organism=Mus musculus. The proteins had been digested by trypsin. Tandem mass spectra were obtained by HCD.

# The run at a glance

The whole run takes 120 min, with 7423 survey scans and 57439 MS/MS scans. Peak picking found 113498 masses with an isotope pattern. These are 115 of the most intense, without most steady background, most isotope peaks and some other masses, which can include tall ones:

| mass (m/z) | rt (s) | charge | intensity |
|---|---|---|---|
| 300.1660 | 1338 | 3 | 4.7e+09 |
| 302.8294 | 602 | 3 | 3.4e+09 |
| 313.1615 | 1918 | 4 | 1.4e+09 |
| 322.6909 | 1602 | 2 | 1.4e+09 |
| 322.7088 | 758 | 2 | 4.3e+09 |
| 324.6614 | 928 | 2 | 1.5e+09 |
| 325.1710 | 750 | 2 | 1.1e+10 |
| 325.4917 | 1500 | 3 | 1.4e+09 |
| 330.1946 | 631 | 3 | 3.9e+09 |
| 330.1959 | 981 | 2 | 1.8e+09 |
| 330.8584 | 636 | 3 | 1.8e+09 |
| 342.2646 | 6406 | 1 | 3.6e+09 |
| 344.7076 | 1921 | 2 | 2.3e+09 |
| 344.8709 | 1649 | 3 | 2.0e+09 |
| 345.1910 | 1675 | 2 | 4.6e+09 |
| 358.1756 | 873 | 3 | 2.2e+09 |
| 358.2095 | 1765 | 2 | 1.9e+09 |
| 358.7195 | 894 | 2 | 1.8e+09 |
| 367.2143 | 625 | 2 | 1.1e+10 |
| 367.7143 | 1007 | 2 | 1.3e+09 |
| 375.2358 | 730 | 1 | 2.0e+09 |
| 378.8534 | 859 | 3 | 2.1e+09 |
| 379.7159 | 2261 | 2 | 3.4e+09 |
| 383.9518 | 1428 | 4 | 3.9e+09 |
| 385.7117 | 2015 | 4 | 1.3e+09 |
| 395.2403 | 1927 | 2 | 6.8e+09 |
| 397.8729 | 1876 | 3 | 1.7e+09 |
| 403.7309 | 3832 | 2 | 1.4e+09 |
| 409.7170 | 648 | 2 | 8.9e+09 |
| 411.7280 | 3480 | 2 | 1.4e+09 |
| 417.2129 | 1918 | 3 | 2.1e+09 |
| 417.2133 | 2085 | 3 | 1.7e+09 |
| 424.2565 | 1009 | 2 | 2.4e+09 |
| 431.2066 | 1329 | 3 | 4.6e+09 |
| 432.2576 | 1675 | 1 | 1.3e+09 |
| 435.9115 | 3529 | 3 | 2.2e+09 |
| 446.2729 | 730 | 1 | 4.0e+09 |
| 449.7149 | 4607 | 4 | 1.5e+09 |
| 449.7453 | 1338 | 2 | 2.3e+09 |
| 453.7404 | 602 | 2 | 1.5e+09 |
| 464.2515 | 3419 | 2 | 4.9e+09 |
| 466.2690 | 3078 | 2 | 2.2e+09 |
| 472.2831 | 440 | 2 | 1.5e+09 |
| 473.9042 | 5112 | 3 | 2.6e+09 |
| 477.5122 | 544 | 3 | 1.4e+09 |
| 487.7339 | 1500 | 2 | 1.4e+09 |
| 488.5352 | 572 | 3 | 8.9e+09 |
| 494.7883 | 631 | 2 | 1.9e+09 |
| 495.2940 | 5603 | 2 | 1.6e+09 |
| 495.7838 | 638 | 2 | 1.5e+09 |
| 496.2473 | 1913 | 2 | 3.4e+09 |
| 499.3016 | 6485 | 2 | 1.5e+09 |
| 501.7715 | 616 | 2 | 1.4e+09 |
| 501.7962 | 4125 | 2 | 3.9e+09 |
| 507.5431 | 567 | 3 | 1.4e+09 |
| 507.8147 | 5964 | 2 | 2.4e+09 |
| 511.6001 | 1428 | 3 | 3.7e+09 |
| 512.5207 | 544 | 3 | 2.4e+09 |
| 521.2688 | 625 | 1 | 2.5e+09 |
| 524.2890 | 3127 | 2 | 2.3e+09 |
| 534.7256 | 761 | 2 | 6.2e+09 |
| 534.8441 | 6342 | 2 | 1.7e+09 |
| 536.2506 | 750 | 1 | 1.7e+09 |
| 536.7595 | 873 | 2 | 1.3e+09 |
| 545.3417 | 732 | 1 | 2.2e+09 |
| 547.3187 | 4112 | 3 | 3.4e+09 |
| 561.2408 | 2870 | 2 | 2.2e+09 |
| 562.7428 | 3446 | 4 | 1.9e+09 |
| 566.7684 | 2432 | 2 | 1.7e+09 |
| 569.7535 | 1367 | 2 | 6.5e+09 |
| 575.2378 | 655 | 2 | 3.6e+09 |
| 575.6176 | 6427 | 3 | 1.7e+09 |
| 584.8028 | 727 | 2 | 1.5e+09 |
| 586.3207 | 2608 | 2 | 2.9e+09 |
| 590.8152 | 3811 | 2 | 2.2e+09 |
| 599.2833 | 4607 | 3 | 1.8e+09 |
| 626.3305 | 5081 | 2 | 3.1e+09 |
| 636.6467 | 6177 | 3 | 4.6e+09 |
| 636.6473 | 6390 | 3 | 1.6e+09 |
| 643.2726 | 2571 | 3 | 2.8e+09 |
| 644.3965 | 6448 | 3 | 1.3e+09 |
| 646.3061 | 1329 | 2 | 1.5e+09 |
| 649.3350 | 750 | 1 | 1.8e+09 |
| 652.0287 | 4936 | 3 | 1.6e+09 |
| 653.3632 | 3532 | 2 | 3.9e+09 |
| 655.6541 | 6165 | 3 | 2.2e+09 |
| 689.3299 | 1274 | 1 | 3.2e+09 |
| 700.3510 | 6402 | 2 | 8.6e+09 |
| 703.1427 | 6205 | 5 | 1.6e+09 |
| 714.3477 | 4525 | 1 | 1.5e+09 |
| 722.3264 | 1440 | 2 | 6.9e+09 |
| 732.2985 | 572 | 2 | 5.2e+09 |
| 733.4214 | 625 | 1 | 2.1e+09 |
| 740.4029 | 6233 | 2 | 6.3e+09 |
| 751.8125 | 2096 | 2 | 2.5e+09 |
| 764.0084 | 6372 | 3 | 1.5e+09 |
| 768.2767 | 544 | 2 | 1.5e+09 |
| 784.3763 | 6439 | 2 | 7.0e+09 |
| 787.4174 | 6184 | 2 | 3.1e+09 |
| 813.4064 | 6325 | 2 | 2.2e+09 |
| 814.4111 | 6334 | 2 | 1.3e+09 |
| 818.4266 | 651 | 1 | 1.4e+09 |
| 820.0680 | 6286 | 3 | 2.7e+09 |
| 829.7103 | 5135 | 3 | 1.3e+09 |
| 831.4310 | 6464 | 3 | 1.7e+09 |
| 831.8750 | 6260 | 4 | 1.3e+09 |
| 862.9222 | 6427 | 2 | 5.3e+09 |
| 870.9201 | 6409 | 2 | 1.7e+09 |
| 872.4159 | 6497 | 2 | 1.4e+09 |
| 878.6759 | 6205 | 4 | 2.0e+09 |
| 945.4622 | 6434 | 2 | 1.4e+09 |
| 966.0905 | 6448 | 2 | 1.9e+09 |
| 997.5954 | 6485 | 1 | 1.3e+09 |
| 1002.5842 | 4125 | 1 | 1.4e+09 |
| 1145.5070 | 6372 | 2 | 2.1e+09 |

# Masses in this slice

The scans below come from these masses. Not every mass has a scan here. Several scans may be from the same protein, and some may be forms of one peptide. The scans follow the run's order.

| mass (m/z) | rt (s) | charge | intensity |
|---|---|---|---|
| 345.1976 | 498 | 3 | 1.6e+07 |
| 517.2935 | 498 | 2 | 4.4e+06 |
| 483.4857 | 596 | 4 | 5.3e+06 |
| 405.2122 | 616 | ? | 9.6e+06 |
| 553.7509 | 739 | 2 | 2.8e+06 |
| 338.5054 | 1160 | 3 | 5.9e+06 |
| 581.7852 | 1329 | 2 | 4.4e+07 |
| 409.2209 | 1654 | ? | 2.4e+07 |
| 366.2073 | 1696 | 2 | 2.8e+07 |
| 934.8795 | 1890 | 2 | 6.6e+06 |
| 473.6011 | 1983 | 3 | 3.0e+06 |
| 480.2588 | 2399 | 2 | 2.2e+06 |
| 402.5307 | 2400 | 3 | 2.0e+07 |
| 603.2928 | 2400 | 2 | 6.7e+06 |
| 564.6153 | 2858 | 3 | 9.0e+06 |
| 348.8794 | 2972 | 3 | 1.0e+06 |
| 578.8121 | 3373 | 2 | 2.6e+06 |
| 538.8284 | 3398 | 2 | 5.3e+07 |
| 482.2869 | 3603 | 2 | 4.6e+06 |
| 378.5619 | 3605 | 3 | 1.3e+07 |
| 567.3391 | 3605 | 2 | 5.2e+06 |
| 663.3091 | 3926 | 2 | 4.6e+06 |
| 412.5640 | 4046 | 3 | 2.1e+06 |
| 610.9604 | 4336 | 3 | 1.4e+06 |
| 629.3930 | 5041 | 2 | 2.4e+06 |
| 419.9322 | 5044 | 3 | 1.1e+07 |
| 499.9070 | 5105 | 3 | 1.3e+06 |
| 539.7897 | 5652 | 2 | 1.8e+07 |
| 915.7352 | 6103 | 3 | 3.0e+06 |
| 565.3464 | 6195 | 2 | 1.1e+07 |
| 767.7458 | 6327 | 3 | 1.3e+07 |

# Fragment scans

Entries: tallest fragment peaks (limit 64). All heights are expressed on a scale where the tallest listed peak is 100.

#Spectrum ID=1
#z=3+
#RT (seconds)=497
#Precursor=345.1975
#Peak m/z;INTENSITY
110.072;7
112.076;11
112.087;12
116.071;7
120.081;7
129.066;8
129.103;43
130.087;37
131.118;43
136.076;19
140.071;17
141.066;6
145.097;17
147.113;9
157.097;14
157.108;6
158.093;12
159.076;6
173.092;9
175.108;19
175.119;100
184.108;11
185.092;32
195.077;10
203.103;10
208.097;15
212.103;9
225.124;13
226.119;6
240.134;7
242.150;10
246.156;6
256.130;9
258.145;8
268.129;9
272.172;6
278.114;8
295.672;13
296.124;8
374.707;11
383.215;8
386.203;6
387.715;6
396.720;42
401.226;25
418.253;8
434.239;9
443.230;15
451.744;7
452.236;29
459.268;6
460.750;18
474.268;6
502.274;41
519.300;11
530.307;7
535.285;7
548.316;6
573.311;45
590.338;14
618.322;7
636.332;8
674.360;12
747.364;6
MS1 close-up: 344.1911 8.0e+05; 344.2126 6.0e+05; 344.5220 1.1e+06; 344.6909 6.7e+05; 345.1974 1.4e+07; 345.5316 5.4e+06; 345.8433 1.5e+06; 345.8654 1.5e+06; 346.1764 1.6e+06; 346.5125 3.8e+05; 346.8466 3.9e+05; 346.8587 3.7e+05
Proposed sequence: LQTTATSRR
Confidence in the match: secure
Protein: Fatty acid synthase (Fasn, P19096)
Peak assignments: 175.119 [y1]; 418.253 [y3]; 519.300 [y4]; 590.338 [y5]; 295.672 [y5++]; 396.720 [y7++]; 460.750 [y8++]; 242.150 [b2]; 157.108 [y1-H2O]; 158.093 [y1-NH3]; 401.226 [y3-NH3]; 502.274 [y4-NH3]; 573.311 [y5-NH3]; 674.360 [y6-NH3]; 387.715 [y7-H2O++]; 451.744 [y8-H2O++]; 452.236 [y8-NH3++]; 225.124 [b2-NH3]; 145.097 [int TA-CO]; 173.092 [int TA]; 175.108 [int TT-CO]; 185.092 [int TT-H2O]; 203.103 [int TT]; 112.087 [imm(R-NH3)]

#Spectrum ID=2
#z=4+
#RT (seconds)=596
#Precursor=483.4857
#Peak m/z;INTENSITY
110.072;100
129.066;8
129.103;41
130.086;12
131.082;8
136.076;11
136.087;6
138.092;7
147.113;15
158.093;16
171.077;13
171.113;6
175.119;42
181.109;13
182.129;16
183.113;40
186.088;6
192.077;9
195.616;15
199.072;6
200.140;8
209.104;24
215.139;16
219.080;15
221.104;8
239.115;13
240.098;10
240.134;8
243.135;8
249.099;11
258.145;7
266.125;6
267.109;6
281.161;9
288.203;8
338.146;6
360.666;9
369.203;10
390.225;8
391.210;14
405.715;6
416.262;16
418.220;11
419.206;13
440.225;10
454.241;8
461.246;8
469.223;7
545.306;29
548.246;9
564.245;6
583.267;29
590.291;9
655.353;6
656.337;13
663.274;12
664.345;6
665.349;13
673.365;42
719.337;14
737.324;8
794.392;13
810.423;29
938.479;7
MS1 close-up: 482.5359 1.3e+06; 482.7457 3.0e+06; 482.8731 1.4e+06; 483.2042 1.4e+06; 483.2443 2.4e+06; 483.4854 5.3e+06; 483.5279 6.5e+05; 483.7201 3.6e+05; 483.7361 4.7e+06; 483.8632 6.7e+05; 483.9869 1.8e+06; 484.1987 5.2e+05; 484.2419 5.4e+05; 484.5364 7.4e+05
Proposed sequence: QVAHEDGQQQHQEQLR
Confidence in the match: secure
Protein: Golgi integral membrane protein 4 (Golim4, Q8BXA1)
Peak assignments: 175.119 [y1]; 288.203 [y2]; 416.262 [y3]; 545.306 [y4]; 673.365 [y5]; 810.423 [y6]; 405.715 [y6++]; 938.479 [y7]; 737.324 [b7]; 158.093 [y1-NH3]; 655.353 [y5-H2O]; 656.337 [y5-NH3]; 281.161 [b3-H2O]; 418.220 [b4-H2O]; 419.206 [b4-NH3]; 548.246 [b5-NH3]; 663.274 [b6-NH3]; 200.140 [a2]; 171.113 [int VA]; 181.109 [int AH-CO]; 186.088 [int GQ]; 209.104 [int AH]; 239.115 [int HE-CO]; 249.099 [int HE-H2O]; 266.125 [int QH]; 267.109 [int HE]; 338.146 [int AHE]; 110.072 [imm(H)]

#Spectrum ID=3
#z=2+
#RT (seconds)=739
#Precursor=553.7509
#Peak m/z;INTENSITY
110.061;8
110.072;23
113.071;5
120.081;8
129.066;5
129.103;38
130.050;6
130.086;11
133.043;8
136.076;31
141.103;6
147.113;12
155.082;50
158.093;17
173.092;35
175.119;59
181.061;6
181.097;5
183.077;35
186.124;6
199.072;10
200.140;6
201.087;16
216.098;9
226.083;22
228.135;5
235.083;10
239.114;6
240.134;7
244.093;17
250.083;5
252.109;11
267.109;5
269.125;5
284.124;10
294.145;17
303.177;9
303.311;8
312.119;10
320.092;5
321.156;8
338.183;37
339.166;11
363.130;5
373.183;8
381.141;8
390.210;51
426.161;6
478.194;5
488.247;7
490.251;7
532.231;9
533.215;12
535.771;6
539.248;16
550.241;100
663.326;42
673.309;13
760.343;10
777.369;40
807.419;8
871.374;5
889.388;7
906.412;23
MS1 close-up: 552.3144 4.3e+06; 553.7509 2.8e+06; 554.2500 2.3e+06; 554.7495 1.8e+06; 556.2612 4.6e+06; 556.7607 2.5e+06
Proposed sequence: EAENLC[Carbamidomethyl]SQR
Confidence in the match: secure
Protein: Meckelin (Tmem67, Q8BR76)
Peak assignments: 175.119 [y1]; 303.177 [y2]; 390.210 [y3]; 550.241 [y4]; 663.326 [y5]; 777.369 [y6]; 906.412 [y7]; 201.087 [b2]; 158.093 [y1-NH3]; 373.183 [y3-NH3]; 532.231 [y4-H2O]; 533.215 [y4-NH3]; 267.109 [y4-NH3++]; 760.343 [y6-NH3]; 889.388 [y7-NH3]; 183.077 [b2-H2O]; 312.119 [b3-H2O]; 426.161 [b4-H2O]; 539.248 [b5-H2O]; 173.092 [a2]; 200.140 [int NL-CO]; 216.098 [int SQ]; 226.083 [int EN-H2O]; 228.135 [int NL]; 244.093 [int EN]; 133.043 [imm(C(cam))]

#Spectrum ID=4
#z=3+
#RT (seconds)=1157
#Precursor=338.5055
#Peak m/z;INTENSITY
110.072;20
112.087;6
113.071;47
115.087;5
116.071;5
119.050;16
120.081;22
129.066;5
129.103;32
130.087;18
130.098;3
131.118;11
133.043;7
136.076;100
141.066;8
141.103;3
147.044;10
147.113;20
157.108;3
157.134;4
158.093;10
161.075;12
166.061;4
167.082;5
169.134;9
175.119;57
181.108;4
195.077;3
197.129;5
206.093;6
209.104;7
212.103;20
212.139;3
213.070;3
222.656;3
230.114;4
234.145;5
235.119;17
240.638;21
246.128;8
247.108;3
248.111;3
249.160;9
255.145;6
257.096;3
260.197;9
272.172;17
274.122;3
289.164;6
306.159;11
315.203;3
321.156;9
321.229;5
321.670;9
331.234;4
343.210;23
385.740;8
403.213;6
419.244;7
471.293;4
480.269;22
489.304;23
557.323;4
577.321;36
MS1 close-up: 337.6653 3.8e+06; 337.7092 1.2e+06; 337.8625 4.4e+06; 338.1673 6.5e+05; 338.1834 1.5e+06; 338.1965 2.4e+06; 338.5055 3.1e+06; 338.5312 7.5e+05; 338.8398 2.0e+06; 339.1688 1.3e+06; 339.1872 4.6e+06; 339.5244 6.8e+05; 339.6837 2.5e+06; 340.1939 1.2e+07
Proposed sequence: YIC[Carbamidomethyl]PHAPR
Confidence in the match: secure
Protein: Acyl-protein thioesterase 2 (Lypla2, Q9WTL7)
Peak assignments: 175.119 [y1]; 272.172 [y2]; 343.210 [y3]; 480.269 [y4]; 240.638 [y4++]; 577.321 [y5]; 289.164 [y5++]; 157.108 [y1-H2O]; 158.093 [y1-NH3]; 255.145 [y2-NH3]; 249.160 [a2]; 181.108 [int HA-CO]; 209.104 [int HA]; 235.119 [int PH]; 246.128 [int IC[Carbamidomethyl]-CO]; 274.122 [int IC[Carbamidomethyl]]; 110.072 [imm(H)]; 112.087 [imm(R-NH3)]; 133.043 [imm(C(cam))]; 136.076 [imm(Y)]

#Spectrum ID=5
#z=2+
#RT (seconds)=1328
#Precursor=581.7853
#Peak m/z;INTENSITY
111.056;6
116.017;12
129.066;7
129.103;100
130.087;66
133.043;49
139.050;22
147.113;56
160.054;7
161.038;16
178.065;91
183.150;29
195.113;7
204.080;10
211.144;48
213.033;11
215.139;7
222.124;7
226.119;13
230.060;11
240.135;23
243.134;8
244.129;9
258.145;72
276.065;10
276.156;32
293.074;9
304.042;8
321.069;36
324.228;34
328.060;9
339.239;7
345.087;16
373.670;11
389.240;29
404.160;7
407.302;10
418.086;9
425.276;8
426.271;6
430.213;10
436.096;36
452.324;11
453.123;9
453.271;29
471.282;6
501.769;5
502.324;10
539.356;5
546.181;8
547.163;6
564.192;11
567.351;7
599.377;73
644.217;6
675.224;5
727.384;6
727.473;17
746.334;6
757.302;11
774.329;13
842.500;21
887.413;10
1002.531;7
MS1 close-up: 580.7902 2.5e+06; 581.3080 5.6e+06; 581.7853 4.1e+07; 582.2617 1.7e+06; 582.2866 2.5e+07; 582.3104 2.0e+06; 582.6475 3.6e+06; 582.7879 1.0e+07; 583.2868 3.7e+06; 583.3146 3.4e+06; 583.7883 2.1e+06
Proposed sequence: [Acetyl]-MSSESPLLEK
Confidence in the match: probable
Protein: Protein Mis18-alpha (Mis18a, Q9CZJ6)
Peak assignments: 147.113 [y1]; 276.156 [y2]; 389.240 [y3]; 502.324 [y4]; 599.377 [y5]; 564.192 [b5]; 774.329 [b7]; 887.413 [b8]; 129.103 [y1-H2O]; 130.087 [y1-NH3]; 258.145 [y2-H2O]; 746.334 [a7]; 324.228 [int PLL]; 453.271 [int PLLE]

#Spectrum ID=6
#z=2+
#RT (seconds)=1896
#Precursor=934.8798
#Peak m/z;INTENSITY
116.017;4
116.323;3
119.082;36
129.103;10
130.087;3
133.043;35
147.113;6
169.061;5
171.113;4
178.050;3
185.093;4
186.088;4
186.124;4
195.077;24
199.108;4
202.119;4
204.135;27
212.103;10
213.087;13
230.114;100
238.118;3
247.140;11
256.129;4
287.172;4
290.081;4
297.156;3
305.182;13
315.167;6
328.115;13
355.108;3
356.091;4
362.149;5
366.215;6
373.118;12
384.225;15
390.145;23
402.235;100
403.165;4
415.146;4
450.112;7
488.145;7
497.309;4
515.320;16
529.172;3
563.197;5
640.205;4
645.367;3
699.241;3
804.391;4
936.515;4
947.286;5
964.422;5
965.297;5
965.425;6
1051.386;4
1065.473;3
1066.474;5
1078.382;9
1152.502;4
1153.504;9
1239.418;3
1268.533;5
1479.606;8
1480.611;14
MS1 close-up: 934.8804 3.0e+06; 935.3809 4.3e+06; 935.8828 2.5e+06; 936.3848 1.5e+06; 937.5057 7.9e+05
Proposed sequence: TQC[Carbamidomethyl]PDDSTC[Carbamidomethyl]C[Carbamidomethyl]ELPTGK
Confidence in the match: secure
Protein: Progranulin (Grn, P28798)
Peak assignments: 147.113 [y1]; 204.135 [y2]; 305.182 [y3]; 402.235 [y4]; 515.320 [y5]; 804.391 [y7]; 964.422 [y8]; 1065.473 [y9]; 1152.502 [y10]; 1479.606 [y13]; 230.114 [b2]; 390.145 [b3]; 129.103 [y1-H2O]; 130.087 [y1-NH3]; 186.124 [y2-H2O]; 287.172 [y3-H2O]; 384.225 [y4-H2O]; 497.309 [y5-H2O]; 212.103 [b2-H2O]; 213.087 [b2-NH3]; 373.118 [b3-NH3]; 699.241 [b6-H2O]; 202.119 [a2]; 362.149 [a3]; 171.113 [int PT-CO]; 199.108 [int PT]; 238.118 [int PTG-H2O]; 256.129 [int PTG]; 290.081 [int C[Carbamidomethyl]E]; 328.115 [int PDD]; 403.165 [int C[Carbamidomethyl]EL]; 415.146 [int PDDS]; 450.112 [int C[Carbamidomethyl]C[Carbamidomethyl]E]; 488.145 [int C[Carbamidomethyl]PDD]; 563.197 [int C[Carbamidomethyl]C[Carbamidomethyl]EL]; 133.043 [imm(C(cam))]; 965.425 [y8 13C]

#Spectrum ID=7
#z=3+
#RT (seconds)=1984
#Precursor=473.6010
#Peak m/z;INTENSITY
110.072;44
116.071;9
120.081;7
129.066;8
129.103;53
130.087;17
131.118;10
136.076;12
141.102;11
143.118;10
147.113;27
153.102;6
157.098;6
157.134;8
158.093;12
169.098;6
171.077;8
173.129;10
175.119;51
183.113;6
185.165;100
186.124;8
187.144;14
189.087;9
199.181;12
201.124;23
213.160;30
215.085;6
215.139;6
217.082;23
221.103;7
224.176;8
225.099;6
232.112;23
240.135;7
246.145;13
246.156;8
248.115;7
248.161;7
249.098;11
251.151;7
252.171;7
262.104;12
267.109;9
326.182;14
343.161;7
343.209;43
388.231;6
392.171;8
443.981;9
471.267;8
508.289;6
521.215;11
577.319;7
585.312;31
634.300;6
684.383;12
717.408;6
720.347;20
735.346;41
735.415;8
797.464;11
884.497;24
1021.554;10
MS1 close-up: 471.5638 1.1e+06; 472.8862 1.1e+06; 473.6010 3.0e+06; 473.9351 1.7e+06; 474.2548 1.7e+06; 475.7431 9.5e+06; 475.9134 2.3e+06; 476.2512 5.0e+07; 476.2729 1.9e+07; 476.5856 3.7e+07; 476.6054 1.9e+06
Proposed sequence: VGIQHSLVNQPAR
Confidence in the match: secure
Protein: Polymerase delta-interacting protein 3 (Poldip3, Q8BG81)
Peak assignments: 175.119 [y1]; 246.156 [y2]; 343.209 [y3]; 471.267 [y4]; 585.312 [y5]; 684.383 [y6]; 797.464 [y7]; 884.497 [y8]; 1021.554 [y9]; 157.098 [b2]; 735.415 [b7]; 158.093 [y1-NH3]; 326.182 [y3-NH3]; 252.171 [b3-H2O]; 717.408 [b7-H2O]; 129.103 [a2]; 110.072 [imm(H)]

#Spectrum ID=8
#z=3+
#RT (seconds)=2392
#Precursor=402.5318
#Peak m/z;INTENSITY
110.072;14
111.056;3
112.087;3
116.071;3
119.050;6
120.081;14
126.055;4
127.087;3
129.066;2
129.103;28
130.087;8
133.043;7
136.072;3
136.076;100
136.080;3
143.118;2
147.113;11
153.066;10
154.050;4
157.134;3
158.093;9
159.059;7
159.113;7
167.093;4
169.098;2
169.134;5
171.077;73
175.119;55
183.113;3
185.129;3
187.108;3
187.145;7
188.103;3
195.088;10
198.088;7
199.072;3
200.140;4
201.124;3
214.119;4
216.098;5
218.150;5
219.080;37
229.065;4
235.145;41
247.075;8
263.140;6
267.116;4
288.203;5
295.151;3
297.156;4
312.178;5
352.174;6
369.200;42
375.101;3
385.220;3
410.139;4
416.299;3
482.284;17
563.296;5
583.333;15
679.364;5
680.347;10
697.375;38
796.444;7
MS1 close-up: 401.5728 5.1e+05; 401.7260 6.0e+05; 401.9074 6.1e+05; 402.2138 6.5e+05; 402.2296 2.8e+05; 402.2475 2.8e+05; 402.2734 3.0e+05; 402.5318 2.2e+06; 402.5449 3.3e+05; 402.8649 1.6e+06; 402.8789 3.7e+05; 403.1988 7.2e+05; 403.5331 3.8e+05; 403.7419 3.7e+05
Proposed sequence: DMYVNTIGHR
Confidence in the match: secure
Protein: Enoyl-CoA delta isomerase 1, mitochondrial (Eci1, P42125)
Peak assignments: 175.119 [y1]; 312.178 [y2]; 369.200 [y3]; 482.284 [y4]; 583.333 [y5]; 697.375 [y6]; 796.444 [y7]; 247.075 [b2]; 410.139 [b3]; 158.093 [y1-NH3]; 295.151 [y2-NH3]; 352.174 [y3-NH3]; 679.364 [y6-H2O]; 680.347 [y6-NH3]; 229.065 [b2-H2O]; 219.080 [a2]; 167.093 [int GH-CO]; 188.103 [int NT-CO]; 195.088 [int GH]; 198.088 [int NT-H2O]; 214.119 [int VN]; 216.098 [int NT]; 235.145 [int YV-CO]; 263.140 [int YV]; 110.072 [imm(H)]; 112.087 [imm(R-NH3)]; 136.076 [imm(Y)]

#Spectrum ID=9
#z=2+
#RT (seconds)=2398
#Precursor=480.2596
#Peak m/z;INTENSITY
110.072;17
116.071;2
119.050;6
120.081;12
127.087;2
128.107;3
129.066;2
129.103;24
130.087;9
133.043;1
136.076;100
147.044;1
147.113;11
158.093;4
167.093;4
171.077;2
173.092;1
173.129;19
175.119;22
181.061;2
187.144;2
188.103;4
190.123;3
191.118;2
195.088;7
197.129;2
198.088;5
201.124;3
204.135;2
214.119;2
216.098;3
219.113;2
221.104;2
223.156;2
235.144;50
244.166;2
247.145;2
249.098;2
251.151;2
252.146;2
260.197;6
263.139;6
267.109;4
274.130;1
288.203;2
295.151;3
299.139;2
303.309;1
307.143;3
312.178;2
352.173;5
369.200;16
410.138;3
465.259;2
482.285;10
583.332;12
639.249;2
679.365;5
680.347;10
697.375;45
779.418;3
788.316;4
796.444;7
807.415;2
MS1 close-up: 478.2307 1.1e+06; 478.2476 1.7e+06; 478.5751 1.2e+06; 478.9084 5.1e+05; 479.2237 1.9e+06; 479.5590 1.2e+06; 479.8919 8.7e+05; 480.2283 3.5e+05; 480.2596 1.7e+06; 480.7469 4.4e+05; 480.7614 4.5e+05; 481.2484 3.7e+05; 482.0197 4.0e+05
Against scan 8, this peptide measures about 246.07 Da lighter. The two peak together, so the shorter may have broken off the longer in the ion source. The peaks in common include scan 8's y1, y2, y3, y4, y5, y6 and y7.
Proposed sequence: YVNTIGHR
Confidence in the match: secure
Protein: Enoyl-CoA delta isomerase 1, mitochondrial (Eci1, P42125)
Peak assignments: 175.119 [y1]; 312.178 [y2]; 369.200 [y3]; 482.285 [y4]; 583.332 [y5]; 697.375 [y6]; 796.444 [y7]; 263.139 [b2]; 158.093 [y1-NH3]; 295.151 [y2-NH3]; 352.173 [y3-NH3]; 465.259 [y4-NH3]; 679.365 [y6-H2O]; 680.347 [y6-NH3]; 779.418 [y7-NH3]; 235.144 [a2]; 167.093 [int GH-CO]; 188.103 [int NT-CO]; 195.088 [int GH]; 198.088 [int NT-H2O]; 214.119 [int VN]; 216.098 [int NT]; 110.072 [imm(H)]; 136.076 [imm(Y)]

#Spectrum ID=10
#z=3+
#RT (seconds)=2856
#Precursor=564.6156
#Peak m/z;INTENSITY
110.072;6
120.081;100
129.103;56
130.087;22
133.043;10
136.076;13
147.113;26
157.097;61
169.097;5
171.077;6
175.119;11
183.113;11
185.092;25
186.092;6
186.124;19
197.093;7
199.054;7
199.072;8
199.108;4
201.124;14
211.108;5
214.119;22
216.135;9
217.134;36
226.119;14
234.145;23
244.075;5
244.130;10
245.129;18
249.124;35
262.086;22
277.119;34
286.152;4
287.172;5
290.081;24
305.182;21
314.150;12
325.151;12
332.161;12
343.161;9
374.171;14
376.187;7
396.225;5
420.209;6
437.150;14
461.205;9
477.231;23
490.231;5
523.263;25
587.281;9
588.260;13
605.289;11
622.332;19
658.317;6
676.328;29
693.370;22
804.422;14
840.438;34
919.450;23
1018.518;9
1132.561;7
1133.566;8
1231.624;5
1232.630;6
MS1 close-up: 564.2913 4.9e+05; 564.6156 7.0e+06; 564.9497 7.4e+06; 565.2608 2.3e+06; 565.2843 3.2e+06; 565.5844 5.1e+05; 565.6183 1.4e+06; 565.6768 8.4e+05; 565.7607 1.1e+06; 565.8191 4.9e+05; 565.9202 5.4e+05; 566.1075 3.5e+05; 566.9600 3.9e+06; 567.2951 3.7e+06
Proposed sequence: SPFEVNVDKAQGDASK
Confidence in the match: secure
Protein: Filamin-B (Flnb, Q80X90)
Peak assignments: 147.113 [y1]; 234.145 [y2]; 305.182 [y3]; 420.209 [y4]; 477.231 [y5]; 605.289 [y6]; 676.328 [y7]; 804.422 [y8]; 919.450 [y9]; 1018.518 [y10]; 1132.561 [y11]; 1231.624 [y12]; 185.092 [b2]; 332.161 [b3]; 461.205 [b4]; 129.103 [y1-H2O]; 130.087 [y1-NH3]; 216.135 [y2-H2O]; 287.172 [y3-H2O]; 587.281 [y6-H2O]; 588.260 [y6-NH3]; 658.317 [y7-H2O]; 314.150 [b3-H2O]; 157.097 [a2]; 186.124 [int VN-CO]; 214.119 [int VN]; 217.134 [int PF-CO]; 244.130 [int DK]; 245.129 [int PF]; 249.124 [int FE-CO]; 277.119 [int FE]; 325.151 [int EVN-H2O]; 343.161 [int EVN]; 374.171 [int PFE]; 376.187 [int FEV]; 490.231 [int FEVN]; 120.081 [imm(F)]; 1133.566 [y11 13C]; 1232.630 [y12 13C]
Probably mixed in: C[Carbamidomethyl]EFAVGYQR, charge 2, m/z 565.26; its peaks: 175.119 [y1]; 290.081 [b2]; 437.150 [b3]; 523.263 [y4]; 622.332 [y5]; 693.370 [y6]; 840.438 [y7]

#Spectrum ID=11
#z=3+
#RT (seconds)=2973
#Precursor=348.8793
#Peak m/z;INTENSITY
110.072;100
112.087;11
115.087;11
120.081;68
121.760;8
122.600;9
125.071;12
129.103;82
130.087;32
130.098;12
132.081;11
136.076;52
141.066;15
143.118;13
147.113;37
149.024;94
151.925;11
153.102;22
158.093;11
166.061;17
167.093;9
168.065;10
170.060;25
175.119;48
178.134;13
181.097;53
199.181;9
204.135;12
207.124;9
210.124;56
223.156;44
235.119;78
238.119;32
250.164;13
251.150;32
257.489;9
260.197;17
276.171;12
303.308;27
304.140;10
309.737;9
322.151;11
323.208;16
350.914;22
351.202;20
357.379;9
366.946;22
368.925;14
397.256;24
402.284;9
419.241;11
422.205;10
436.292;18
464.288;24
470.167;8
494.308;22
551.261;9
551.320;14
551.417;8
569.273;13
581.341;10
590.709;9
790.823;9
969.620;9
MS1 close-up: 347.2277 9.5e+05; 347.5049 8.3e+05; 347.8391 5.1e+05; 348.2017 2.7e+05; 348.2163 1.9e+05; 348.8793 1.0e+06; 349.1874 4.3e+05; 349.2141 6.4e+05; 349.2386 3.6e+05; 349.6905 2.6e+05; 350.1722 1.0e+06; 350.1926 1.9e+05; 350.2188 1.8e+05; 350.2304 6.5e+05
Proposed sequence: GT[Dehydrated]PLISPHIK
Confidence in the match: favoured
Protein: Fatty acid synthase (Fasn, P19096), if the peptide is right
Peak assignments: 147.113 [y1]; 260.197 [y2]; 397.256 [y3]; 494.308 [y4]; 581.341 [y5]; 141.066 [b2]; 238.119 [b3]; 351.202 [b4]; 464.288 [b5]; 551.320 [b6]; 129.103 [y1-H2O]; 130.087 [y1-NH3]; 210.124 [a3]; 323.208 [a4]; 436.292 [a5]; 304.140 [int SPH-H2O]; 322.151 [int SPH]; 110.072 [imm(H)]

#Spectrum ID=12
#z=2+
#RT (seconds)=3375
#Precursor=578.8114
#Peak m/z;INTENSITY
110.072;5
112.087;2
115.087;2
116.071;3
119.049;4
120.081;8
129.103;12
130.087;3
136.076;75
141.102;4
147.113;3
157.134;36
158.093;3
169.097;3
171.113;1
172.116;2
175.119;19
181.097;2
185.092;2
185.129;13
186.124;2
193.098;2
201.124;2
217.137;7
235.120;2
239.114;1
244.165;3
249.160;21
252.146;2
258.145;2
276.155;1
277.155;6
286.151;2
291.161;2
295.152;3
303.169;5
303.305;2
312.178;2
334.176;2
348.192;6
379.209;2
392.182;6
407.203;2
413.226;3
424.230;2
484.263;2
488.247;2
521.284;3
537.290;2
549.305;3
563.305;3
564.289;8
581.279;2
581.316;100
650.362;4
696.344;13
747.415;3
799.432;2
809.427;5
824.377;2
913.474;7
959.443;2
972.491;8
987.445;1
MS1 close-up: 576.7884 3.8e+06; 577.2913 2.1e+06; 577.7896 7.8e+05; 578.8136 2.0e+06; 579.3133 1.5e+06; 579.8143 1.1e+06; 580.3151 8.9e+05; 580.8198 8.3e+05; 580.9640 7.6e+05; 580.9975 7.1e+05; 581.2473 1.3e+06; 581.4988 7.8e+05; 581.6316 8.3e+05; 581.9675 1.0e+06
Proposed sequence: AIYIDPATHR
Confidence in the match: secure
Protein: Fatty acid synthase (Fasn, P19096)
Peak assignments: 175.119 [y1]; 312.178 [y2]; 413.226 [y3]; 484.263 [y4]; 581.316 [y5]; 291.161 [y5++]; 696.344 [y6]; 809.427 [y7]; 972.491 [y8]; 185.129 [b2]; 348.192 [b3]; 158.093 [y1-NH3]; 295.152 [y2-NH3]; 563.305 [y5-H2O]; 564.289 [y5-NH3]; 157.134 [a2]; 141.102 [int PA-CO]; 169.097 [int PA]; 239.114 [int TH]; 249.160 [int IY-CO]; 277.155 [int IY]; 392.182 [int YID]; 407.203 [int PATH]; 110.072 [imm(H)]; 112.087 [imm(R-NH3)]; 136.076 [imm(Y)]

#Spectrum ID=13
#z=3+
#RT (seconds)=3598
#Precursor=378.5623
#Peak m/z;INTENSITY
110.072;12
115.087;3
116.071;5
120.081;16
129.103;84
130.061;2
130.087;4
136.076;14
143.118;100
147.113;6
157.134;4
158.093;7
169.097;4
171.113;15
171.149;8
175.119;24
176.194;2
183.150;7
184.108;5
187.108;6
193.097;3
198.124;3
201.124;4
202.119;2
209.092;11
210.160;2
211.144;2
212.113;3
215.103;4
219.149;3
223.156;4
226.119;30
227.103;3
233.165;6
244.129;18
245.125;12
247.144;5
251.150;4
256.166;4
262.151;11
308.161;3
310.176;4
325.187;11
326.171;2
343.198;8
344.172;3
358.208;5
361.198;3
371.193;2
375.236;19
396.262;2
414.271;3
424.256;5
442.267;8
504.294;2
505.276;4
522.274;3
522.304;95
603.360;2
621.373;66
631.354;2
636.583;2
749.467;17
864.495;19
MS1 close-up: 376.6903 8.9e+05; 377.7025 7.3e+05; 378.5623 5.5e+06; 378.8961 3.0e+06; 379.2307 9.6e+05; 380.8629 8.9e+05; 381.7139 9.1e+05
Proposed sequence: AVVDKVFLSR
Confidence in the match: secure
Protein: ATP-binding cassette sub-family D member 3 (Abcd3, P55096)
Peak assignments: 175.119 [y1]; 262.151 [y2]; 375.236 [y3]; 522.304 [y4]; 621.373 [y5]; 749.467 [y6]; 864.495 [y7]; 171.113 [b2]; 158.093 [y1-NH3]; 245.125 [y2-NH3]; 358.208 [y3-NH3]; 504.294 [y4-H2O]; 505.276 [y4-NH3]; 603.360 [y5-H2O]; 143.118 [a2]; 187.108 [int VD-CO]; 201.124 [int LS]; 215.103 [int VD]; 219.149 [int VF-CO]; 244.129 [int DK]; 247.144 [int VF]; 343.198 [int VDK]; 442.267 [int VVDK]; 120.081 [imm(F)]

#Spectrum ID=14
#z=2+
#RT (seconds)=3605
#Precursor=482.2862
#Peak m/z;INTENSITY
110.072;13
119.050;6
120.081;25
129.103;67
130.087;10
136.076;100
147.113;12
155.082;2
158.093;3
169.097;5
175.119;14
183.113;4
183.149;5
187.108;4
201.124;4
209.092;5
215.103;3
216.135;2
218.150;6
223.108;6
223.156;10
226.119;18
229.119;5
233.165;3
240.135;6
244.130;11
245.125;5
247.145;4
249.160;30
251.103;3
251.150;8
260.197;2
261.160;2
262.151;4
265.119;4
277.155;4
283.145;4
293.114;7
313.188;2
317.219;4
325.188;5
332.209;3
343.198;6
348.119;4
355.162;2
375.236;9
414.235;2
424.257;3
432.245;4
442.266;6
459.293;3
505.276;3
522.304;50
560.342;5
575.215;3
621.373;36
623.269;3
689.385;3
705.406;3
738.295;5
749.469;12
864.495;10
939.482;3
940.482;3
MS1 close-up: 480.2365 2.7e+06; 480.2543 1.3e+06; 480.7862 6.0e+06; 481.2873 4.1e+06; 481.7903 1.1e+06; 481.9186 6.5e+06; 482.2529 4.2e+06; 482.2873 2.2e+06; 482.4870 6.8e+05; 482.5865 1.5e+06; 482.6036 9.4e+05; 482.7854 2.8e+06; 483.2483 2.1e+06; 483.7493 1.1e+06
Compared with scan 13, the neutral mass is about 170.11 Da lighter. The two peak together, so the shorter may have broken off the longer in the ion source. Recurring here: that scan's y1, y2, y3, y4, y5, y6 and y7.
Proposed sequence: VDKVFLSR
Confidence in the match: secure
Protein: ATP-binding cassette sub-family D member 3 (Abcd3, P55096)
Peak assignments: 175.119 [y1]; 262.151 [y2]; 375.236 [y3]; 522.304 [y4]; 621.373 [y5]; 749.469 [y6]; 864.495 [y7]; 215.103 [b2]; 343.198 [b3]; 442.266 [b4]; 158.093 [y1-NH3]; 245.125 [y2-NH3]; 505.276 [y4-NH3]; 325.188 [b3-H2O]; 424.257 [b4-H2O]; 187.108 [a2]; 120.081 [imm(F)]

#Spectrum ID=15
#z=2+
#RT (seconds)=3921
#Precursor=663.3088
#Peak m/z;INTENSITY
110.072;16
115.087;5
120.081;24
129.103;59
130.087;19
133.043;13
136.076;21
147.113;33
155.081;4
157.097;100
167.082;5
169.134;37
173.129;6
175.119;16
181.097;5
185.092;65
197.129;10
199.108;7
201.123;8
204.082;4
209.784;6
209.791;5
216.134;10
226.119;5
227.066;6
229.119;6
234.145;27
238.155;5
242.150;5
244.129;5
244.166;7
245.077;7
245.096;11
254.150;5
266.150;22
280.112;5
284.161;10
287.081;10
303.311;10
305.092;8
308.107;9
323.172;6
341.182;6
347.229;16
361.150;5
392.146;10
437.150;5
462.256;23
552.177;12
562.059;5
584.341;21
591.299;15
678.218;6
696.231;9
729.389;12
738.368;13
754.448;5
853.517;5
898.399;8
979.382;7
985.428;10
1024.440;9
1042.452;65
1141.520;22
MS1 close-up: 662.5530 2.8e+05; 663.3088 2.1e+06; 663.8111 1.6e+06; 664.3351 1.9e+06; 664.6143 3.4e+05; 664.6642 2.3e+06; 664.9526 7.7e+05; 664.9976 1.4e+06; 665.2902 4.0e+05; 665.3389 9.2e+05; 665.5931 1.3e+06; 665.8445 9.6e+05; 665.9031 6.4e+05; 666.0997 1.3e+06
Proposed sequence: SPVGSC[Carbamidomethyl]FEDLSK
Confidence in the match: secure
Protein: Ciliary microtubule associated protein 1B (Cimap1b, Q5M8M2)
Peak assignments: 147.113 [y1]; 234.145 [y2]; 347.229 [y3]; 462.256 [y4]; 591.299 [y5]; 738.368 [y6]; 898.399 [y7]; 985.428 [y8]; 1042.452 [y9]; 1141.520 [y10]; 185.092 [b2]; 284.161 [b3]; 341.182 [b4]; 979.382 [b9]; 129.103 [y1-H2O]; 130.087 [y1-NH3]; 216.134 [y2-H2O]; 1024.440 [y9-H2O]; 167.082 [b2-H2O]; 266.150 [b3-H2O]; 323.172 [b4-H2O]; 157.097 [a2]; 169.134 [int PV-CO]; 173.129 [int LS-CO]; 197.129 [int PV]; 201.123 [int LS]; 226.119 [int VGS-H2O]; 227.066 [int ED-H2O]; 229.119 [int DL]; 244.129 [int VGS]; 245.077 [int ED]; 254.150 [int PVG]; 280.112 [int C[Carbamidomethyl]F-CO]; 287.081 [int GSC[Carbamidomethyl]-H2O]; 305.092 [int GSC[Carbamidomethyl]]; 308.107 [int C[Carbamidomethyl]F]; 392.146 [int FED]; 437.150 [int C[Carbamidomethyl]FE]; 552.177 [int C[Carbamidomethyl]FED]; 120.081 [imm(F)]; 133.043 [imm(C(cam))]

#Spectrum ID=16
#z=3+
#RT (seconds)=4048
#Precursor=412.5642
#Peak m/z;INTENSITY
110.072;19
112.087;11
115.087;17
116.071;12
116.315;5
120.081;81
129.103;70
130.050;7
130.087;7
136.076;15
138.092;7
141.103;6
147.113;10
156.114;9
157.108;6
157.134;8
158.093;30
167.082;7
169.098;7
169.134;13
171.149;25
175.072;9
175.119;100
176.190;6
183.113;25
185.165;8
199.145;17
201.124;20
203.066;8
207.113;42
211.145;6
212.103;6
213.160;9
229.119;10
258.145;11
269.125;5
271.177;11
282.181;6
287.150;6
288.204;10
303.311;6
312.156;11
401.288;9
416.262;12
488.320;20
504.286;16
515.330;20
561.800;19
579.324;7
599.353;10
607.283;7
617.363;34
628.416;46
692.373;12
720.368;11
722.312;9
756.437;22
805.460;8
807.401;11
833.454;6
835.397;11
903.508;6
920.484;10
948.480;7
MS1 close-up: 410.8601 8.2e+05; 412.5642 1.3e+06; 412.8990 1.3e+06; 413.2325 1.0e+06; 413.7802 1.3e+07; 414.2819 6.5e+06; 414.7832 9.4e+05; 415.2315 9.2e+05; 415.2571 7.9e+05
Proposed sequence: LDSFRESILR
Confidence in the match: secure
Protein: Fatty acid synthase (Fasn, P19096)
Peak assignments: 175.119 [y1]; 288.204 [y2]; 401.288 [y3]; 488.320 [y4]; 617.363 [y5]; 504.286 [y8++]; 561.800 [y9++]; 229.119 [b2]; 835.397 [b7]; 948.480 [b8]; 157.108 [y1-H2O]; 158.093 [y1-NH3]; 271.177 [y2-NH3]; 599.353 [y5-H2O]; 756.437 [y6-NH3]; 903.508 [y7-NH3]; 201.124 [a2]; 807.401 [a7]; 920.484 [a8]; 175.072 [int DS-CO]; 203.066 [int DS]; 112.087 [imm(R-NH3)]; 120.081 [imm(F)]

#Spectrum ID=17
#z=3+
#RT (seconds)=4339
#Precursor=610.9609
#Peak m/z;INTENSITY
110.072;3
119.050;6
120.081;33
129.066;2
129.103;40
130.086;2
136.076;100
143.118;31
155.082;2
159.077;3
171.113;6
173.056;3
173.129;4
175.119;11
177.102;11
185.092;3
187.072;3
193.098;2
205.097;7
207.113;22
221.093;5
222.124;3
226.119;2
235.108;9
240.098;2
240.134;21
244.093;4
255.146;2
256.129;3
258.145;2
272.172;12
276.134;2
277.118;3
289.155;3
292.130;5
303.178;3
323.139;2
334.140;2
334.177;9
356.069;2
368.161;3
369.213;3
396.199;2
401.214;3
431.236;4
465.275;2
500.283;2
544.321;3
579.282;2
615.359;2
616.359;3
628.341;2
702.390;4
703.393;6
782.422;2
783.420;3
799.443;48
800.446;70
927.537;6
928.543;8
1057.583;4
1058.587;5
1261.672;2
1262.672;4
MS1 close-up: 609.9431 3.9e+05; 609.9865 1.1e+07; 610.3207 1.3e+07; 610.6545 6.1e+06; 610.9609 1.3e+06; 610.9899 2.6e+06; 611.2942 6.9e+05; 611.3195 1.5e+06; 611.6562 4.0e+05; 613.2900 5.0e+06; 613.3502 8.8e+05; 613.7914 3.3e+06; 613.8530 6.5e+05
Proposed sequence: DAGFQALEEQNQVEPR
Confidence in the match: probable
Protein: Golgi integral membrane protein 4 (Golim4, Q8BXA1)
Peak assignments: 175.119 [y1]; 272.172 [y2]; 401.214 [y3]; 500.283 [y4]; 628.341 [y5]; 187.072 [b2]; 244.093 [b3]; 255.146 [y2-NH3]; 159.077 [a2]; 120.081 [imm(F)]
Probably mixed in: GIYAYGFEKPSAIQQR, charge 3, m/z 609.99; its peaks: 171.113 [b2]; 303.178 [y2]; 334.177 [b3]; 431.236 [y3]; 544.321 [y4]; 615.359 [y5]; 702.390 [y6]; 799.443 [y7]; 927.537 [y8]

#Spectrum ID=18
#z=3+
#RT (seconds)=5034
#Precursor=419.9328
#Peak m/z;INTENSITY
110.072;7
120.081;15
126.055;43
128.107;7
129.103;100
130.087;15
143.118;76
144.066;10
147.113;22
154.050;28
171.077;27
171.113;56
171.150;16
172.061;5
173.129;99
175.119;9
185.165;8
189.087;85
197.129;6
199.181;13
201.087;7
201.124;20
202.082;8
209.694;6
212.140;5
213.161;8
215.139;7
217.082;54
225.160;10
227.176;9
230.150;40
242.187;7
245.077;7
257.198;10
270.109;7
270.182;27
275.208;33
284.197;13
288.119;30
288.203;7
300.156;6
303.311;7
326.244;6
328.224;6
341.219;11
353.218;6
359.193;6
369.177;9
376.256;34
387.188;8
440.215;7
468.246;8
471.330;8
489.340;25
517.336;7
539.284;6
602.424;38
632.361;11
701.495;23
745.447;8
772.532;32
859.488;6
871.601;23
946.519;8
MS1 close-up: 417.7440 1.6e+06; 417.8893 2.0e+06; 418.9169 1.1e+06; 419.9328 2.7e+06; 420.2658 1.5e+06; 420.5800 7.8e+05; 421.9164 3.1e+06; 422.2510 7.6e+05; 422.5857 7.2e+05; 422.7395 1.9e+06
Proposed sequence: SEAVVAVLLTKK
Confidence in the match: secure
Protein: Fatty acid synthase (Fasn, P19096)
Peak assignments: 147.113 [y1]; 275.208 [y2]; 376.256 [y3]; 489.340 [y4]; 602.424 [y5]; 701.495 [y6]; 772.532 [y7]; 871.601 [y8]; 217.082 [b2]; 288.119 [b3]; 387.188 [b4]; 129.103 [y1-H2O]; 130.087 [y1-NH3]; 257.198 [y2-H2O]; 471.330 [y4-H2O]; 270.109 [b3-H2O]; 369.177 [b4-H2O]; 468.246 [b5-H2O]; 539.284 [b6-H2O]; 189.087 [a2]; 359.193 [a4]; 270.182 [int AVV]; 284.197 [int AVL]; 300.156 [int EAV]; 326.244 [int VLL]; 328.224 [int LLT]; 341.219 [int AVVA]
Probably mixed in: SLLSNLDEIKK, charge 3, m/z 420.58; its peaks: 201.124 [b2]; 517.336 [y4]; 632.361 [y5]; 745.447 [y6]; 859.488 [y7]; 946.519 [y8]

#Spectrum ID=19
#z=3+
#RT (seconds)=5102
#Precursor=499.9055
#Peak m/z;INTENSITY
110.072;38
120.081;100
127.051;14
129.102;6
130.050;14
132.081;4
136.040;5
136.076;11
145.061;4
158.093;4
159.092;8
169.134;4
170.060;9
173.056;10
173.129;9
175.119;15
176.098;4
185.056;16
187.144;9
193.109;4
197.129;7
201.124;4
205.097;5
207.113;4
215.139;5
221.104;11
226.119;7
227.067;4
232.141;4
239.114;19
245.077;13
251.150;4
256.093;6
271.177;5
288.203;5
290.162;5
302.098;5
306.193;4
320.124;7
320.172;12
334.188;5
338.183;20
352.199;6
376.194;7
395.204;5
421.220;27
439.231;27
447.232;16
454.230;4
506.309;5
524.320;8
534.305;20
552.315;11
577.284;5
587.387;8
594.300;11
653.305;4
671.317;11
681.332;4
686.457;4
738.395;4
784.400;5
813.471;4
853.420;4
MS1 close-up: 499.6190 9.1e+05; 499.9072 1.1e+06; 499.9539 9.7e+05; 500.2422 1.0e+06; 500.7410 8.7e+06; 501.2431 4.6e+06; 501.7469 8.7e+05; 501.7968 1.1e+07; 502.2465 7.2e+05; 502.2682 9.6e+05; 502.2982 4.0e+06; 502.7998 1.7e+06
Proposed sequence: FPQLDDTSFANSR
Confidence in the match: probable
Protein: Fatty acid synthase (Fasn, P19096)
Peak assignments: 175.119 [y1]; 376.194 [y3]; 447.232 [y4]; 594.300 [y5]; 681.332 [y6]; 158.093 [y1-NH3]; 454.230 [int PQLD]; 120.081 [imm(F)]

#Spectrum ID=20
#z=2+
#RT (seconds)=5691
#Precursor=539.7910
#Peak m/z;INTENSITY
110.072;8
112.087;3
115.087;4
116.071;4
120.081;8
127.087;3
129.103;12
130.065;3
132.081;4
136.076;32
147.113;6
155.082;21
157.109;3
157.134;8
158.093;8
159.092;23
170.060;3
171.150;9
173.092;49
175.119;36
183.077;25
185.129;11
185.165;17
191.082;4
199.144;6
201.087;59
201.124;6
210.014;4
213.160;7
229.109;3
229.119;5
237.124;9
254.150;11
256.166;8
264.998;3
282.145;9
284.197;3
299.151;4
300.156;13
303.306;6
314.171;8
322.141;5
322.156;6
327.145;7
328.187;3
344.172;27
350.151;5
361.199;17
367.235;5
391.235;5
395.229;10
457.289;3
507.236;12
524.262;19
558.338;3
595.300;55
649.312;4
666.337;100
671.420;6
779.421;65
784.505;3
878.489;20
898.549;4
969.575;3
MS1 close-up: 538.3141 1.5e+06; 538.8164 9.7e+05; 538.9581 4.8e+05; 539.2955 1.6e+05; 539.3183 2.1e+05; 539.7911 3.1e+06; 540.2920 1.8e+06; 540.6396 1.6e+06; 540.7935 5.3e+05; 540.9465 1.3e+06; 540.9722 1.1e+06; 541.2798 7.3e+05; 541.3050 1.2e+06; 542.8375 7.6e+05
Proposed sequence: EAVLAAYWR
Confidence in the match: secure
Protein: Fatty acid synthase (Fasn, P19096)
Peak assignments: 175.119 [y1]; 361.199 [y2]; 524.262 [y3]; 595.300 [y4]; 666.337 [y5]; 779.421 [y6]; 878.489 [y7]; 201.087 [b2]; 300.156 [b3]; 157.109 [y1-H2O]; 158.093 [y1-NH3]; 344.172 [y2-NH3]; 507.236 [y3-NH3]; 649.312 [y5-NH3]; 183.077 [b2-H2O]; 282.145 [b3-H2O]; 395.229 [b4-H2O]; 173.092 [a2]; 157.134 [int LA-CO]; 185.129 [int LA]; 185.165 [int VL-CO]; 213.160 [int VL]; 256.166 [int LAA]; 284.197 [int AVL]; 322.156 [int YW-CO]; 350.151 [int YW]; 112.087 [imm(R-NH3)]; 136.076 [imm(Y)]; 159.092 [imm(W)]
Probably mixed in: VVTYGMANLLTGPKR, charge 3, m/z 540.64; its peaks: 199.144 [b2]; 457.289 [y4]; 558.338 [y5]; 671.420 [y6]; 784.505 [y7]; 898.549 [y8]

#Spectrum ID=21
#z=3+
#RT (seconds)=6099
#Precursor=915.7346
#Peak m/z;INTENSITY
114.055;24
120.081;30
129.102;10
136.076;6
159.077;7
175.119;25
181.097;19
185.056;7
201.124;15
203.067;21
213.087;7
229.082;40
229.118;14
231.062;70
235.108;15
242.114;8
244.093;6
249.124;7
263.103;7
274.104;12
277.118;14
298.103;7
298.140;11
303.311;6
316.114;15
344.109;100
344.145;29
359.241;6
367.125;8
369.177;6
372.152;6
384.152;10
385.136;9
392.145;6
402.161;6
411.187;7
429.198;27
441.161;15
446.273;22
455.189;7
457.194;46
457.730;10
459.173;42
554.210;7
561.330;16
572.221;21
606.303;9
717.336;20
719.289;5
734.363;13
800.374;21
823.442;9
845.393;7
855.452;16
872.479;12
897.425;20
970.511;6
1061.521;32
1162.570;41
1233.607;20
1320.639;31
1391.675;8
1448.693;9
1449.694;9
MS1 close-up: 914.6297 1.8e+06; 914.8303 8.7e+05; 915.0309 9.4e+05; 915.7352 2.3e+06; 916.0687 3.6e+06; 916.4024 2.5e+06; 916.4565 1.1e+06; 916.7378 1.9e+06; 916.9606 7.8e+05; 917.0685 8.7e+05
Proposed sequence: QEHYEEEEDEEDGAAVAEKSHRR with an M+2 precursor
Confidence in the match: uncertain
Lower-ranked matches: IGPMSSPVSASYPRC[Carbamidomethyl]EM[Oxidation]RMC[Carbamidomethyl]EQR, outside chance
Another sequence also explains some of the peaks.
Protein: Golgi integral membrane protein 4 (Golim4, Q8BXA1), if the peptide is right
Peak assignments, taking the likeliest candidate: 175.119 [y1]; 344.145 [b5++]; 136.076 [imm(Y)]

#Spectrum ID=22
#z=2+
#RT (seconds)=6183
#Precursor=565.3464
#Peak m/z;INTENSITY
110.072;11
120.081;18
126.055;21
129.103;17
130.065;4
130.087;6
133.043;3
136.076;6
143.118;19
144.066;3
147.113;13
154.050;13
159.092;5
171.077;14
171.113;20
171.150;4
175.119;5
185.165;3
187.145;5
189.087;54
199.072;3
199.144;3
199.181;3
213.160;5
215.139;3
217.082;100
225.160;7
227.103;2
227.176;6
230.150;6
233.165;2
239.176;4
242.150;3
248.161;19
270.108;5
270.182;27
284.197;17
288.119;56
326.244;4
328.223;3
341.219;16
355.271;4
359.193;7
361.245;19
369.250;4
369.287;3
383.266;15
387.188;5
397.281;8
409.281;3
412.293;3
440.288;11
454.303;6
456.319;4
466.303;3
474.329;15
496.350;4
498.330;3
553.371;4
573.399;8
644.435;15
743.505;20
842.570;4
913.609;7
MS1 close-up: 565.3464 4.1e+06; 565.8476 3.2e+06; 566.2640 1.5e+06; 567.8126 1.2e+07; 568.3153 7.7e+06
Compared with scan 18, the neutral mass is about 128.10 Da lighter. The peaks in common include that scan's b2, b3, b4 and y1. Shifted by that mass: scan 18's y3 to 248.161 (y2 here), y4 to 361.245 (y3 here), y5 to 474.329 (y4 here), y6 to 573.399 (y5 here), y7 to 644.435 (y6 here).
Proposed sequence: SEAVVAVLLTK
Confidence in the match: secure
Protein: Fatty acid synthase (Fasn, P19096)
Peak assignments: 147.113 [y1]; 248.161 [y2]; 361.245 [y3]; 474.329 [y4]; 573.399 [y5]; 644.435 [y6]; 743.505 [y7]; 842.570 [y8]; 913.609 [y9]; 217.082 [b2]; 288.119 [b3]; 387.188 [b4]; 129.103 [y1-H2O]; 130.087 [y1-NH3]; 230.150 [y2-H2O]; 456.319 [y4-H2O]; 199.072 [b2-H2O]; 270.108 [b3-H2O]; 189.087 [a2]; 359.193 [a4]; 143.118 [int AV-CO]; 171.113 [int AV]; 171.150 [int VV-CO]; 185.165 [int VL-CO]; 187.145 [int LT-CO]; 199.144 [int VV]; 199.181 [int LL-CO]; 213.160 [int VL]; 215.139 [int LT]; 227.176 [int LL]; 270.182 [int AVV]; 284.197 [int AVL]; 326.244 [int VLL]; 328.223 [int LLT]; 341.219 [int AVVA]; 369.250 [int VVAV]; 383.266 [int VAVL]; 397.281 [int AVLL]

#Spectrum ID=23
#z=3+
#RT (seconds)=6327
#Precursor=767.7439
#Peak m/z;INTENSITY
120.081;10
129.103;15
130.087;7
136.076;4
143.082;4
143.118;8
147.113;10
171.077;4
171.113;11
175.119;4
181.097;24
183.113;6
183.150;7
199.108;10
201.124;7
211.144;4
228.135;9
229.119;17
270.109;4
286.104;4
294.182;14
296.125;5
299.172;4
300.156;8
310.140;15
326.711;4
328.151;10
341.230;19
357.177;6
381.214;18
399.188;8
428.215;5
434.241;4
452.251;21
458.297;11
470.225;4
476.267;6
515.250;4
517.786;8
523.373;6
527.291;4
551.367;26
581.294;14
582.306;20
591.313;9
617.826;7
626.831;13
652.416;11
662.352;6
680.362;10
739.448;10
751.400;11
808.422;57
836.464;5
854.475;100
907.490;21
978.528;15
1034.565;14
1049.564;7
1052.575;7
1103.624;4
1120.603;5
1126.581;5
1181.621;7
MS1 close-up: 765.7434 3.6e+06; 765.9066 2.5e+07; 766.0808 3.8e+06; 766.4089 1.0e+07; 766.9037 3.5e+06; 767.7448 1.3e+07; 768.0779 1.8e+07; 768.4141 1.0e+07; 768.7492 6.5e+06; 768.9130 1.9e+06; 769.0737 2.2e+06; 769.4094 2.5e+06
Proposed sequence: RLAPITSDPTEAAAVGAVEASFK
Confidence in the match: secure
Protein: Pyruvate kinase PKM (Pkm, P52480)
Peak assignments: 147.113 [y1]; 294.182 [y2]; 381.214 [y3]; 452.251 [y4]; 581.294 [y5]; 680.362 [y6]; 751.400 [y7]; 808.422 [y8]; 907.490 [y9]; 978.528 [y10]; 1049.564 [y11]; 1120.603 [y12]; 341.230 [b3]; 551.367 [b5]; 652.416 [b6]; 326.711 [b6++]; 739.448 [b7]; 854.475 [b8]; 476.267 [b9++]; 1052.575 [b10]; 1181.621 [b11]; 591.313 [b11++]; 626.831 [b12++]; 662.352 [b13++]; 129.103 [y1-H2O]; 130.087 [y1-NH3]; 434.241 [y4-H2O]; 836.464 [b8-H2O]; 1034.565 [b10-H2O]; 517.786 [b10-H2O++]; 582.306 [b11-H2O++]; 617.826 [b12-H2O++]; 523.373 [a5]; 143.082 [int AA]; 143.118 [int AV-CO]; 171.113 [int AV]; 181.097 [int PT-H2O]; 183.150 [int PI-CO]; 199.108 [int PT]; 201.124 [int VE-CO]; 211.144 [int PI]; 228.135 [int AVG]; 229.119 [int VE]; 299.172 [int AAVG]; 300.156 [int AVE]; 310.140 [int PTE-H2O]; 328.151 [int PTE]; 357.177 [int GAVE]; 399.188 [int PTEA]; 470.225 [int PTEAA]; 120.081 [imm(F)]

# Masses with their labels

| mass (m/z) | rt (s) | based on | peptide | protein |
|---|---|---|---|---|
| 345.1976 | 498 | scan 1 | LQTTATSRR | Fasn |
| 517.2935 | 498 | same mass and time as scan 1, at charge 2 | LQTTATSRR | Fasn |
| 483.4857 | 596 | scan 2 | QVAHEDGQQQHQEQLR | Golim4 |
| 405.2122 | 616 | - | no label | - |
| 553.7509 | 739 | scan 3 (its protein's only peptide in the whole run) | EAENLC[Carbamidomethyl]SQR | Tmem67 (rests on one peptide) |
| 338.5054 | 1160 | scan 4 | YIC[Carbamidomethyl]PHAPR | Lypla2 |
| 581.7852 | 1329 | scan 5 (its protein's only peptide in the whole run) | [Acetyl]-MSSESPLLEK | Mis18a (rests on one peptide) |
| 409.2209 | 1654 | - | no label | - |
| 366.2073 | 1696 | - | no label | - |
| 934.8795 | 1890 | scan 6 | TQC[Carbamidomethyl]PDDSTC[Carbamidomethyl]C[Carbamidomethyl]ELPTGK | Grn |
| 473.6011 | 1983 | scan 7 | VGIQHSLVNQPAR | Poldip3 |
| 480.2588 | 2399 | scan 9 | YVNTIGHR | Eci1 |
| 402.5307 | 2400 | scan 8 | DMYVNTIGHR | Eci1 |
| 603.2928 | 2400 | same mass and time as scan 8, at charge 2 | DMYVNTIGHR | Eci1 |
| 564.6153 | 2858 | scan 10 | SPFEVNVDKAQGDASK | Flnb |
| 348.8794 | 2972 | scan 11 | GT[Dehydrated]PLISPHIK (uncertain) | Fasn, if the peptide is right |
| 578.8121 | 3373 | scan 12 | AIYIDPATHR | Fasn |
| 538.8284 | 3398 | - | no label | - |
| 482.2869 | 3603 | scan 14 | VDKVFLSR | Abcd3 |
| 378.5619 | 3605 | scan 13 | AVVDKVFLSR | Abcd3 |
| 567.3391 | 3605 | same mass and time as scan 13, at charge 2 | AVVDKVFLSR | Abcd3 |
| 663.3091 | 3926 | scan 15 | SPVGSC[Carbamidomethyl]FEDLSK | Cimap1b |
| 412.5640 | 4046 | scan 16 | LDSFRESILR | Fasn |
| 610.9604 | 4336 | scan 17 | DAGFQALEEQNQVEPR | Golim4 |
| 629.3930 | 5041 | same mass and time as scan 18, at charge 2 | SEAVVAVLLTKK | Fasn |
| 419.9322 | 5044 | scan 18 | SEAVVAVLLTKK | Fasn |
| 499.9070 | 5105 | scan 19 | FPQLDDTSFANSR | Fasn |
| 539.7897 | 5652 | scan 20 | EAVLAAYWR | Fasn |
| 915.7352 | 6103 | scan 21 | QEHYEEEEDEEDGAAVAEKSHRR with an M+2 precursor (uncertain) | Golim4, if the peptide is right |
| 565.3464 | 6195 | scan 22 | SEAVVAVLLTK | Fasn |
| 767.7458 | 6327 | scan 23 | RLAPITSDPTEAAAVGAVEASFK | Pkm |

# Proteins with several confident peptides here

- Scans 1, 12, 16, 18, 19, 20 and 22: 7 peptides of Fatty acid synthase (Fasn, P19096). These scans cover residues 225-236, 513-522, 598-606, 1055-1064, 1098-1106 and 1705-1717 of its 2504 residues. Scan 11 may belong here too.
- Scans 2 and 17: 2 peptides of Golgi integral membrane protein 4 (Golim4, Q8BXA1). These scans cover residues 277-292 and 425-440 of its 655 residues. Scan 21 may belong here too.
- Scans 8 and 9: 2 peptides of Enoyl-CoA delta isomerase 1, mitochondrial (Eci1, P42125). These scans cover residues 178-187 of its 289 residues.
- Scans 13 and 14: 2 peptides of ATP-binding cassette sub-family D member 3 (Abcd3, P55096). These scans cover residues 57-66 of its 659 residues.